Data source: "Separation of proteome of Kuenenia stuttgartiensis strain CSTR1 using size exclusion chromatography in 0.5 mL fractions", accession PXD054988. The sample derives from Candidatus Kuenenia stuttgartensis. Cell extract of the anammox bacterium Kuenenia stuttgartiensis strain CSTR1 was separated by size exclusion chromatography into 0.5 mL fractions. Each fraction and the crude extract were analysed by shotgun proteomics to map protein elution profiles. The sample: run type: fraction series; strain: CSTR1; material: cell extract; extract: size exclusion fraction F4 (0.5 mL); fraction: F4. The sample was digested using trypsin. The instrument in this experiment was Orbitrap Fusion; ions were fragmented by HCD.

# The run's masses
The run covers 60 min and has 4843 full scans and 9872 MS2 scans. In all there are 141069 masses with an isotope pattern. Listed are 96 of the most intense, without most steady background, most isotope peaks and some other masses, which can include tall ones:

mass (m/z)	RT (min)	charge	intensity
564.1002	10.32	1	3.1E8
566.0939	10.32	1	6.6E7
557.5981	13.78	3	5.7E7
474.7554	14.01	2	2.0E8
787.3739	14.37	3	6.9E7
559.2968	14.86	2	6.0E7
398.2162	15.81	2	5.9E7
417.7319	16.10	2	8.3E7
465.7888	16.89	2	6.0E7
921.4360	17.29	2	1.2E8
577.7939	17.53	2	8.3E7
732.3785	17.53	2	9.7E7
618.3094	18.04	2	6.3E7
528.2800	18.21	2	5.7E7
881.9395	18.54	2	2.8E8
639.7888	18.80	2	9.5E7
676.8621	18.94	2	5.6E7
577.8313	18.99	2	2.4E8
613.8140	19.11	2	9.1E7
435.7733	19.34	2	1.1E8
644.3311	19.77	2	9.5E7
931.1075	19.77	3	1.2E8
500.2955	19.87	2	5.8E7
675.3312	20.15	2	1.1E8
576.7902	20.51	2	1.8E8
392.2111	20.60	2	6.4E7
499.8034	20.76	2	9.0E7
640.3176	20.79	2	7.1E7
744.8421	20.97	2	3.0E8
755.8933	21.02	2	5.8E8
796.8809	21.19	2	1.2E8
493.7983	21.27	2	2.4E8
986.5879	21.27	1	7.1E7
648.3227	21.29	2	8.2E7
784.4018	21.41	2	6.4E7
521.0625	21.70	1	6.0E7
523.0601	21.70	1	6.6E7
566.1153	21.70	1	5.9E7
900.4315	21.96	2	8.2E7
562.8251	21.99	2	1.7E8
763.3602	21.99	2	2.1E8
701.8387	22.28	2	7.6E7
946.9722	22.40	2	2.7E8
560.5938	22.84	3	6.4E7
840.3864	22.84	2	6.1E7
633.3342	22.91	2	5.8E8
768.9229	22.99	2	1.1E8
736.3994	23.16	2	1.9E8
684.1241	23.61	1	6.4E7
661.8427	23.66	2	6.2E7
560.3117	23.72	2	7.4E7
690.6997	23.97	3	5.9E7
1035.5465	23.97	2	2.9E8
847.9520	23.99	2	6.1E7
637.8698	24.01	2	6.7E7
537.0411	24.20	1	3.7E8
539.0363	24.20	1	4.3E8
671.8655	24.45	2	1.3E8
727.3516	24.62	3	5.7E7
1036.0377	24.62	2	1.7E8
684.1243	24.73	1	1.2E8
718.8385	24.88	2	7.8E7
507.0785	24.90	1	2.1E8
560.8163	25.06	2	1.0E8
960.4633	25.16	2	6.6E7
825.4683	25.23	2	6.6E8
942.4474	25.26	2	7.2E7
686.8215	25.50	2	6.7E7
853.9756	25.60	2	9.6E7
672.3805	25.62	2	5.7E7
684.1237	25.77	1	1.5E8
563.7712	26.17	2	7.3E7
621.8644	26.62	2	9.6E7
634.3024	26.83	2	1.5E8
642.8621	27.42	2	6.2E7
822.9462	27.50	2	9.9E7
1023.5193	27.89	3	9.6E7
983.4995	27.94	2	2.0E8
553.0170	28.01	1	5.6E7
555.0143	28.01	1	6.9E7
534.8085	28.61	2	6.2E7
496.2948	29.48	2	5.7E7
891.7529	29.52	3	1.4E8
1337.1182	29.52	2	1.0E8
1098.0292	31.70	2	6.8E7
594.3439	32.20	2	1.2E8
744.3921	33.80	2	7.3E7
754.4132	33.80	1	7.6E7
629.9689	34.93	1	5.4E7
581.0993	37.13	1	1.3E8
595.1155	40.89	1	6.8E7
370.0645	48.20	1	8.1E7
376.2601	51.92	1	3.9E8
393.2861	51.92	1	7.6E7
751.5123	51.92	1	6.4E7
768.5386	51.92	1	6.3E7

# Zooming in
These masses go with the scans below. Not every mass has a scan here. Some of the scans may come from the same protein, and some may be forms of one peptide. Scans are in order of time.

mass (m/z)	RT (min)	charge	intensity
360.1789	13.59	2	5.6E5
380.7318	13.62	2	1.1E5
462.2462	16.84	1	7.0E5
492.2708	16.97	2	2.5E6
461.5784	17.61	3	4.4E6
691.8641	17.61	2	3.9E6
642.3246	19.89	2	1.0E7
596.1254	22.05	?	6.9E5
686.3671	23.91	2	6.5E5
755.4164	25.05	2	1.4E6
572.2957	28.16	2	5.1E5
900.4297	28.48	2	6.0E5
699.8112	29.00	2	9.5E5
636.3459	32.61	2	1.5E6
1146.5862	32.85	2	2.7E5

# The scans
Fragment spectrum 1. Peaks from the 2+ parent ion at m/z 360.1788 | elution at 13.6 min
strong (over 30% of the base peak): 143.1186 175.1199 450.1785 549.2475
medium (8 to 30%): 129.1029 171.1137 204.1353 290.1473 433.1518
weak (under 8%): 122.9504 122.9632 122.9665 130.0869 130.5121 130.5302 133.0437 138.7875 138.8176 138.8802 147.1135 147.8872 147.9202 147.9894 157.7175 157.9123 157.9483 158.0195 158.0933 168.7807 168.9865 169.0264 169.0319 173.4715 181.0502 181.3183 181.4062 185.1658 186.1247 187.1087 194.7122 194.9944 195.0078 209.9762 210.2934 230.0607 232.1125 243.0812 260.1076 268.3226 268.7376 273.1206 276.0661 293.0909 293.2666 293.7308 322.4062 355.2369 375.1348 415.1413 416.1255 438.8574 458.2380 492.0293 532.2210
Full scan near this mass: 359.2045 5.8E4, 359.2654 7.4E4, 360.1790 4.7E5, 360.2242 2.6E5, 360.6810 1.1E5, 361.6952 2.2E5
Fragment matches: nothing assigned
First choice: unidentified

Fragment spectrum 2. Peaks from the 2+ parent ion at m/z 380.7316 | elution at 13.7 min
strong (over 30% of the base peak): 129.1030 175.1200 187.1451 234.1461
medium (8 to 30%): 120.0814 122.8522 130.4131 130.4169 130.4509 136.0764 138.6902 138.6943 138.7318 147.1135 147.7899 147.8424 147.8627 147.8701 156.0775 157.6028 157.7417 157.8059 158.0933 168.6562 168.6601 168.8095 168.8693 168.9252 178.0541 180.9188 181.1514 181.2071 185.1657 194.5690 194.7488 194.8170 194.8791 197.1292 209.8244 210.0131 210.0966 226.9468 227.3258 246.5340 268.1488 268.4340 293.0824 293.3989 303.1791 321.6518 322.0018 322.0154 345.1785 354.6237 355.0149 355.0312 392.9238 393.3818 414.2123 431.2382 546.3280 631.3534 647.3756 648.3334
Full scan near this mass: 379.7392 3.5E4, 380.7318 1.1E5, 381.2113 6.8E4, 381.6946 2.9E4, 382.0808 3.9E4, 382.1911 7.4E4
Fragment matches: nothing assigned
First choice: not identified

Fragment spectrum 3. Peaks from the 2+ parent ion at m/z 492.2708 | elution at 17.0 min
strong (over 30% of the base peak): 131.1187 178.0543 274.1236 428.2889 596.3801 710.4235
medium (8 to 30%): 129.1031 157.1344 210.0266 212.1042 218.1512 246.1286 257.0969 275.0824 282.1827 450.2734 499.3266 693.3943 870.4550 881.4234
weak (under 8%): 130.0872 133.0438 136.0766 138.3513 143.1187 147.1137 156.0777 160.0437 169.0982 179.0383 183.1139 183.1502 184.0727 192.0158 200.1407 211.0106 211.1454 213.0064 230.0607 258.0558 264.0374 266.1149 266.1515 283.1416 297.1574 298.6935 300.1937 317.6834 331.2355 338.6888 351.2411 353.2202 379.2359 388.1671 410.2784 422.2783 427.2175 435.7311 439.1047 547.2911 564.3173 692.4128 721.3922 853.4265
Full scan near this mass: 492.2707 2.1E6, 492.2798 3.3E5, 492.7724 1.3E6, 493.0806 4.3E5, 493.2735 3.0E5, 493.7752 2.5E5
Fragment matches: y1 +K = 147.11, y2 +A = 218.15, y3 +L = 331.24, y4 +P = 428.29, y5 +A = 499.33, y6 +P = 596.38, y6++ = 298.69, y7 +N = 710.42, y8 +C(+57.02) = 870.46, y8++ = 435.73, b2 +LC(+57.02) = 274.12, b3 +N = 388.17, y1-H2O = 129.10, y1-NH3 = 130.09, y2-H2O = 200.14, y4-H2O = 410.28, y7-NH3 = 693.39, y8-NH3 = 853.43, y8-NH3++ = 427.22, a2 = 246.13, PA internal = 169.10, PL-CO internal = 183.15, PL internal = 211.15, NP internal = 212.10, PAP internal = 266.15, C(+57.02)N internal = 275.08, APL internal = 282.18, NPA internal = 283.14, APLA internal = 353.22, PAPL internal = 379.24, PAPLA internal = 450.27, imm C(cam) = 133.04
First choice: LC(+57.02)NPAPLAK (0.99)

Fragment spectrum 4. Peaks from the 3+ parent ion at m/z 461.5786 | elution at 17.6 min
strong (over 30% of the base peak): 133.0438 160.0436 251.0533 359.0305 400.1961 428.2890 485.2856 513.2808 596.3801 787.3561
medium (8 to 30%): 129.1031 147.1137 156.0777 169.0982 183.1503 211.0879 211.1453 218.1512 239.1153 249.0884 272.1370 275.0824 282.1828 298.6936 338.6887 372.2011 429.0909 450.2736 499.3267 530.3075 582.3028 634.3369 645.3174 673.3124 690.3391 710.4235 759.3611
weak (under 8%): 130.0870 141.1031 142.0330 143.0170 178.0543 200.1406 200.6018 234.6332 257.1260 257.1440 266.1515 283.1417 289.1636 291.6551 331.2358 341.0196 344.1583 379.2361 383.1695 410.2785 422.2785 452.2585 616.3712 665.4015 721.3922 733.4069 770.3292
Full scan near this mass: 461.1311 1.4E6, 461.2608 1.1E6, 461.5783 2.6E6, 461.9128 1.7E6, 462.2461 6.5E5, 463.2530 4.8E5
Against scan 3, this peptide measures about 399.19 Da heavier. The peaks in common include scan 3's y1, y2, y3, y4, y5, y6, y6++ and y7. Shifted by that mass: that scan's b2 to 673.31 (b5 here), b3 to 787.36 (b6 here).
Fragment matches: y1 +K = 147.11, y2 +A = 218.15, y3 +L = 331.24, y4 +P = 428.29, y5 +A = 499.33, y6 +P = 596.38, y6++ = 298.69, y7 +N = 710.42, b2 +RD = 272.14, b3 +Q = 400.20, b3++ = 200.60, b4 +L = 513.28, b4++ = 257.14, b5 +C(+57.02) = 673.31, b6 +N = 787.36, y1-H2O = 129.10, y1-NH3 = 130.09, y2-H2O = 200.14, y4-H2O = 410.28, b3-NH3 = 383.17, b6-NH3 = 770.33, a3 = 372.20, a4 = 485.29, a5 = 645.32, a6 = 759.36, PA-CO internal = 141.10, PA internal = 169.10, PL-CO internal = 183.15, PL internal = 211.15, PAP internal = 266.15, C(+57.02)N internal = 275.08, APL internal = 282.18, NPA internal = 283.14, PAPL internal = 379.24, PAPLA internal = 450.27, imm C(cam) = 133.04
First choice: RDQLC(+57.02)NPAPLAK (0.99)

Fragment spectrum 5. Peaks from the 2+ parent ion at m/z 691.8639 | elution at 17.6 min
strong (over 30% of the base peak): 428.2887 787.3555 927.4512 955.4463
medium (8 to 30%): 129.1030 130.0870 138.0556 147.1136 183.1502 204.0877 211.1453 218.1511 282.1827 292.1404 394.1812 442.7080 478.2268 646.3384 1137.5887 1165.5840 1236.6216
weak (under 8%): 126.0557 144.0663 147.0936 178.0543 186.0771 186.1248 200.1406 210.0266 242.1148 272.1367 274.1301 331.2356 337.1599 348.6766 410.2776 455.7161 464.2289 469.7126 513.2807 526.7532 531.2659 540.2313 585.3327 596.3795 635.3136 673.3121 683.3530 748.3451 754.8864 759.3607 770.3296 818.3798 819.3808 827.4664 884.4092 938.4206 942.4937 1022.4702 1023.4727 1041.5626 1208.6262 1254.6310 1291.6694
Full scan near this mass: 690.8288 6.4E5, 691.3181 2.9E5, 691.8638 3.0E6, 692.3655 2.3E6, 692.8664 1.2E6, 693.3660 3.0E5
Same neutral mass as scan 4, at another charge and at about the same time. Recurring here: that scan's b4, b5, b6, y1, y2, y3, y4 and y6.
Fragment matches: y1 +K = 147.11, y2 +A = 218.15, y3 +L = 331.24, y4 +P = 428.29, y6 +PA = 596.38, b2 +RD = 272.14, b4 +QL = 513.28, b5 +C(+57.02) = 673.31, b6 +N = 787.36, b6++ = 394.18, b7 +P = 884.41, b7++ = 442.71, b8 +A = 955.45, b8++ = 478.23, b9++ +P = 526.75, b10 +L = 1165.58, b11 +A = 1236.62, y1-H2O = 129.10, y1-NH3 = 130.09, y2-H2O = 200.14, y4-H2O = 410.28, y11-H2O = 1208.63, b6-NH3 = 770.33, b8-NH3 = 938.42, b8-NH3++ = 469.71, a6 = 759.36, a8 = 927.45, a10 = 1137.59, precursor-NH3++ = 683.35, PL-CO internal = 183.15, PL internal = 211.15, APL internal = 282.18
First choice: RDQLC(+57.02)NPAPLAK (0.99)

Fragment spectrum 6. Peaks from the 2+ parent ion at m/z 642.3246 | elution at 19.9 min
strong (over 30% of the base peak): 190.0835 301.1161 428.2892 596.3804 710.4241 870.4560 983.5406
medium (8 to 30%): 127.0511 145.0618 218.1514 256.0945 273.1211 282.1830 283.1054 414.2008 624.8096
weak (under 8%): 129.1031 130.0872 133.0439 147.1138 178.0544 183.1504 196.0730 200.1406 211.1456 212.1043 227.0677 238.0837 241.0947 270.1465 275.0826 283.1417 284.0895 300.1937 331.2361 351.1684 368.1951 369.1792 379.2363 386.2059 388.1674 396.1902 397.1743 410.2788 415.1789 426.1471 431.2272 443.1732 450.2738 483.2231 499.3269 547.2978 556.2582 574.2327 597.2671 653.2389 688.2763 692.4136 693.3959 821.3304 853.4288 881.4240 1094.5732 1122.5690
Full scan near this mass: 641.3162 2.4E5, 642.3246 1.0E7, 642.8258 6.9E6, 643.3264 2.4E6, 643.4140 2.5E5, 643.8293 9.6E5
Relative to scan 5, this peptide measures about 99.08 Da lighter. The peaks in common include that scan's y1, y2, y3, y4 and y6. Moved by the same mass: scan 5's b4 to 414.20 (b3 here), b5 to 574.23 (b4 here), b6 to 688.28 (b5 here).
Fragment matches: y1 +K = 147.11, y2 +A = 218.15, y3 +L = 331.24, y4 +P = 428.29, y5 +A = 499.33, y6 +P = 596.38, y7 +N = 710.42, y8 +C(+57.02) = 870.46, y9 +L = 983.54, b2 +(+57.02)-DQ = 301.12, b3 +L = 414.20, b4 +C(+57.02) = 574.23, b5 +N = 688.28, y1-H2O = 129.10, y1-NH3 = 130.09, y2-H2O = 200.14, y4-H2O = 410.28, y7-NH3 = 693.40, y8-NH3 = 853.43, y10-NH3 = 1094.57, b2-H2O = 283.11, b2-NH3 = 284.09, b3-H2O = 396.19, b3-NH3 = 397.17, a1 = 145.06, a2 = 273.12, a3 = 386.21, PL-CO internal = 183.15, PL internal = 211.15, NP internal = 212.10, C(+57.02)N internal = 275.08, APL internal = 282.18, NPA internal = 283.14, PAPL internal = 379.24, LC(+57.02)N internal = 388.17, C(+57.02)NPA internal = 443.17, PAPLA internal = 450.27, imm C(cam) = 133.04
First choice: (+57.02)-DQLC(+57.02)NPAPLAK (0.65); alternatively D(+57.02)QLC(+57.02)NPAPLAK (0.10)
Localization is not certain.

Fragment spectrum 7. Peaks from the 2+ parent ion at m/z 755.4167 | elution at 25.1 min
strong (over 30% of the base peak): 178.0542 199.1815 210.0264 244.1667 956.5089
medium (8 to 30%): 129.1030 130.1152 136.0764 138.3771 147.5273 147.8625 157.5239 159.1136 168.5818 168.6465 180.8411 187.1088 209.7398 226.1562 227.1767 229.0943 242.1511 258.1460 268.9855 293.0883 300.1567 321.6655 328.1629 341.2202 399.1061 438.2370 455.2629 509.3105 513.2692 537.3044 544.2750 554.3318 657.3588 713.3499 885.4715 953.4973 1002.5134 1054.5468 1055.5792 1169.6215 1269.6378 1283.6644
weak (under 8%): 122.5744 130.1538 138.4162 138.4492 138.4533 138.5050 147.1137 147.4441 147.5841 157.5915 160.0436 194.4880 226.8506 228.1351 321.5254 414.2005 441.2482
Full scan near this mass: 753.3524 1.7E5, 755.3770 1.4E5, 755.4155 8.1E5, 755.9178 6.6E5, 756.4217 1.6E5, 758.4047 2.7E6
Fragment matches: y1 +K = 147.11, y2 +P = 244.17, y5 +NAD = 544.28, y6 +I = 657.36, y8 +EV = 885.47, y9 +A = 956.51, y10 +V = 1055.58, y11 +N = 1169.62, y12 +N = 1283.66, b2 +LI = 227.18, b3 +N = 341.22, b4 +N = 455.26, b5 +V = 554.33, y1-H2O = 129.10, y2-H2O = 226.16, b4-NH3 = 438.24, b5-NH3 = 537.30, a2 = 199.18, IN internal = 228.14, NN internal = 229.09, VAE internal = 300.16, NNV internal = 328.16, NVAE internal = 414.20, INNV internal = 441.25
First choice: LINNVAEVINADPK (0.99)

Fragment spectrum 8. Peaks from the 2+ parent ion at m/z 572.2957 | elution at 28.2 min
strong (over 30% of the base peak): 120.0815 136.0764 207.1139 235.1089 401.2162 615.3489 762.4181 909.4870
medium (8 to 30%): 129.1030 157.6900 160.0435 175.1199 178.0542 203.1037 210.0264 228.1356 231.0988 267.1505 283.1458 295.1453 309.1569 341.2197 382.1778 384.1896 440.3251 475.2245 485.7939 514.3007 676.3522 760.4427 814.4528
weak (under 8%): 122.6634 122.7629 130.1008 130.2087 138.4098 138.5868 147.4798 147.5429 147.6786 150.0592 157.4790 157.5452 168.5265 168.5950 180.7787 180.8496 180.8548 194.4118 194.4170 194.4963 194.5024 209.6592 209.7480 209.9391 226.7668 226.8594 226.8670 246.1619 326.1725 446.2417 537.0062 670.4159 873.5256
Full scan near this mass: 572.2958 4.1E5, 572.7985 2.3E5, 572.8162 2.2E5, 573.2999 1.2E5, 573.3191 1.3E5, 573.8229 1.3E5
Fragment matches: y1 +R = 175.12, y3 +PE = 401.22, y4 +L = 514.30, y5 +T = 615.35, y6 +F = 762.42, y7 +F = 909.49, b2 +AY = 235.11, b3 +F = 382.18, y3-NH3 = 384.19, y7-H2O++ = 446.24, a2 = 207.11, FF-CO internal = 267.15, FF internal = 295.15, imm F = 120.08, imm Y = 136.08
First choice: AYFFTLPER (0.99)

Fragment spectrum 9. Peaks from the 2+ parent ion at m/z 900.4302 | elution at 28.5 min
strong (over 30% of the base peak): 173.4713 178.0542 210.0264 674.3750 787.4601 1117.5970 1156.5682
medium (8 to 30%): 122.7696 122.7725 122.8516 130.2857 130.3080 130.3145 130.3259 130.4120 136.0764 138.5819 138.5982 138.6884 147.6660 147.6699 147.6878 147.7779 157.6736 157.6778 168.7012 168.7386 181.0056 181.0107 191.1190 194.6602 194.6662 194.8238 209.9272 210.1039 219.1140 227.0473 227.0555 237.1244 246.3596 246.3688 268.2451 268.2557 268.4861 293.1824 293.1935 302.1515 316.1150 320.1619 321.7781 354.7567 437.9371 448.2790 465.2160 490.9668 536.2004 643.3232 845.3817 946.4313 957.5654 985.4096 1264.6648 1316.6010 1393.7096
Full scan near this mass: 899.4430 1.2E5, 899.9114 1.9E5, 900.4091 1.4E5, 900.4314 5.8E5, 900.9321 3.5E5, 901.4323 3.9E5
Fragment matches: y4 = 448.28, y6 +PE = 674.38, y7 +L = 787.46, y9 +GI = 957.57, y10 +C(+57.02) = 1117.60, y11 +F = 1264.66, y12 +E = 1393.71, b5 = 536.20, GEE internal = 316.12, imm Y = 136.08
First choice: YGGEEFC(+57.02)GILPETSLK (0.90)

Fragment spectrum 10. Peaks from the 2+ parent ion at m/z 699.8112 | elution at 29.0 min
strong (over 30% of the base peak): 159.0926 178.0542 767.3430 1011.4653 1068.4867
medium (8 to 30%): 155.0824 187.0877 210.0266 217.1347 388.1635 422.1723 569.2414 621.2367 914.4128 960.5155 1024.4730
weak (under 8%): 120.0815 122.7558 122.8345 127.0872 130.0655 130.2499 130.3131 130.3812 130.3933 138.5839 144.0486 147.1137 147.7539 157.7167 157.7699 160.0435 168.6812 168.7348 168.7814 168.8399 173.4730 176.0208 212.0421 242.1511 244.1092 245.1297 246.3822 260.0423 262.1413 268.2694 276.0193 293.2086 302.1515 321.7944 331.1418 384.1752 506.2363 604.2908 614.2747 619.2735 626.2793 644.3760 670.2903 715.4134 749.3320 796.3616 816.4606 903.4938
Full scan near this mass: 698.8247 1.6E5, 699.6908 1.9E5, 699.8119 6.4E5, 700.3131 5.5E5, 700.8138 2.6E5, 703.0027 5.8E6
Fragment matches: y1 +K = 147.11, y2 +D = 262.14, y3 +C(+57.02) = 422.17, y4 +F = 569.24, y5 +T = 670.29, y6 +P = 767.34, y6++ = 384.18, y7 +F = 914.41, y8 +P = 1011.47, y8++ = 506.24, y9 +G = 1068.49, b3 +SGW = 331.14, b4 +G = 388.16, y6-H2O = 749.33, y10-NH3++ = 619.27, b6-H2O = 614.27, GP-CO internal = 127.09, GP internal = 155.08, PF-CO internal = 217.13, GW internal = 244.11, PF internal = 245.13, GPF internal = 302.15, PTFC(+57.02)D internal = 621.24, imm F = 120.08, imm W = 159.09
First choice: SGWGPFPTFC(+57.02)DK (0.99)

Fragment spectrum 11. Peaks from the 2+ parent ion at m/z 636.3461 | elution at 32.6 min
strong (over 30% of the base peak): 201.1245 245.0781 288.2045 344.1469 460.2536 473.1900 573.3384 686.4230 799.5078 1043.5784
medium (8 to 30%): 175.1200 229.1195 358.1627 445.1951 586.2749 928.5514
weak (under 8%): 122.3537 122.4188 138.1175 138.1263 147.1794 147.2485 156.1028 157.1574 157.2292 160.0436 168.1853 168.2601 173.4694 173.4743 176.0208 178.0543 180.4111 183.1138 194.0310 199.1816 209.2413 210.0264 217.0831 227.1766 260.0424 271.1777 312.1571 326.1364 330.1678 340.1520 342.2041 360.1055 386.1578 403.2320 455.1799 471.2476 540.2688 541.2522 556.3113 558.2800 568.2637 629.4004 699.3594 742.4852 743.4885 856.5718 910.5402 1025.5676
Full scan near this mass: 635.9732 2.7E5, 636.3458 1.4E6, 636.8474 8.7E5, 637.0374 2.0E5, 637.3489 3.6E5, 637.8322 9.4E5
Fragment matches: y1 +R = 175.12, y2 +L = 288.20, y3 +D = 403.23, y4 +G = 460.25, y5 +I = 573.34, y6 +I = 686.42, y7 +I = 799.51, y8 +E = 928.55, y9 +D = 1043.58, b2 +DI = 229.12, b3 +D = 344.15, b4 +E = 473.19, b5 +I = 586.27, b6 +I = 699.36, y2-NH3 = 271.18, y5-NH3 = 556.31, y8-H2O = 910.54, y9-H2O = 1025.57, b3-H2O = 326.14, b4-H2O = 455.18, b5-H2O = 568.26, a2 = 201.12, a4 = 445.20, a5 = 558.28, II-CO internal = 199.18, DE-CO internal = 217.08, II internal = 227.18, DE internal = 245.08, IDE-H2O internal = 340.15, IDE internal = 358.16, IDEI internal = 471.25
First choice: DIDEIIIGDLR (0.99)

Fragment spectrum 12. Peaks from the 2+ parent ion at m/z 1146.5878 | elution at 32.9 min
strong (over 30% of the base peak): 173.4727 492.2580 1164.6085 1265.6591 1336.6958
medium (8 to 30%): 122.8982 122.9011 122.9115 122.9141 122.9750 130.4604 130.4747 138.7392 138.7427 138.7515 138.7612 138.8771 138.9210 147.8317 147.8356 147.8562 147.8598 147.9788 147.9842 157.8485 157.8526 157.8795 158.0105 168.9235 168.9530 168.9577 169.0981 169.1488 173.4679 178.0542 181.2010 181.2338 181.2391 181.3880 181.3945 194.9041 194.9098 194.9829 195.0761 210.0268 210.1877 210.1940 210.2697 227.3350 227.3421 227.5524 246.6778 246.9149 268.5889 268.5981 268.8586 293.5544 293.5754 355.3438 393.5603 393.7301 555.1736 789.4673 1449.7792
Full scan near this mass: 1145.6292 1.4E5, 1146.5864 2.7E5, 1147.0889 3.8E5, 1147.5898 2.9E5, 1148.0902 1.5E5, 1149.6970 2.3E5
Fragment matches: y4 = 492.26, y7 +IAI = 789.47, y10 +PYD = 1164.61, y11 +T = 1265.66, y12 +A = 1336.70, y13 +L = 1449.78
First choice: WVNTQDVLATPYDIAIPGYR (0.90)

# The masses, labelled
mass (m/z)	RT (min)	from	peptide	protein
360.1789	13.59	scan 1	unlabelled	-
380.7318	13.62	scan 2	unlabelled	-
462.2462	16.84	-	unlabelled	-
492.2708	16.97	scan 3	LC(+57.02)NPAPLAK	Uncharacterized protein (Q1Q4L1)
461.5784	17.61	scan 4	RDQLC(+57.02)NPAPLAK	Uncharacterized protein (Q1Q4L1)
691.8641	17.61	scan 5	RDQLC(+57.02)NPAPLAK	Uncharacterized protein (Q1Q4L1)
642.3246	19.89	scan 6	(+57.02)-DQLC(+57.02)NPAPLAK (uncertain)	Uncharacterized protein (Q1Q4L1), if the peptide is right
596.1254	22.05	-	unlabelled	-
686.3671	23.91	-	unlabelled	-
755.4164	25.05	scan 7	LINNVAEVINADPK	glgP
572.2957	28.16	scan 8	AYFFTLPER	Methyltransferase type 11 domain-containing protein (Q1Q6X6)
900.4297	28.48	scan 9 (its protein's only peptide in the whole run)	YGGEEFC(+57.02)GILPETSLK	diguanylate cyclase (Q1PZC0) (rests on one peptide)
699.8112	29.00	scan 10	SGWGPFPTFC(+57.02)DK	Methyltransferase type 11 domain-containing protein (Q1Q6X6)
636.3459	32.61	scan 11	DIDEIIIGDLR	Methyltransferase type 11 domain-containing protein (Q1Q6X6)
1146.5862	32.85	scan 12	WVNTQDVLATPYDIAIPGYR	glgP

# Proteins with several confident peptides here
- Scans 3, 4 and 5: 2 peptides of Uncharacterized protein (KsCSTR_32730, Q1Q4L1, Kuenenia stuttgartiensis). These scans cover residues 66-77 of its 123 residues. Scan 6 may belong here too.
- Scans 7 and 12: 2 peptides of Alpha-1,4 glucan phosphorylase (glgP, Q1Q4V3, Kuenenia stuttgartiensis). These scans cover residues 229-248 and 629-642 of its 839 residues.
- Scans 8, 10 and 11: 3 peptides of Methyltransferase type 11 domain-containing protein (KsCSTR_34860, Q1Q6X6, Kuenenia stuttgartiensis). These scans cover residues 70-80, 160-171 and 200-208 of its 236 residues.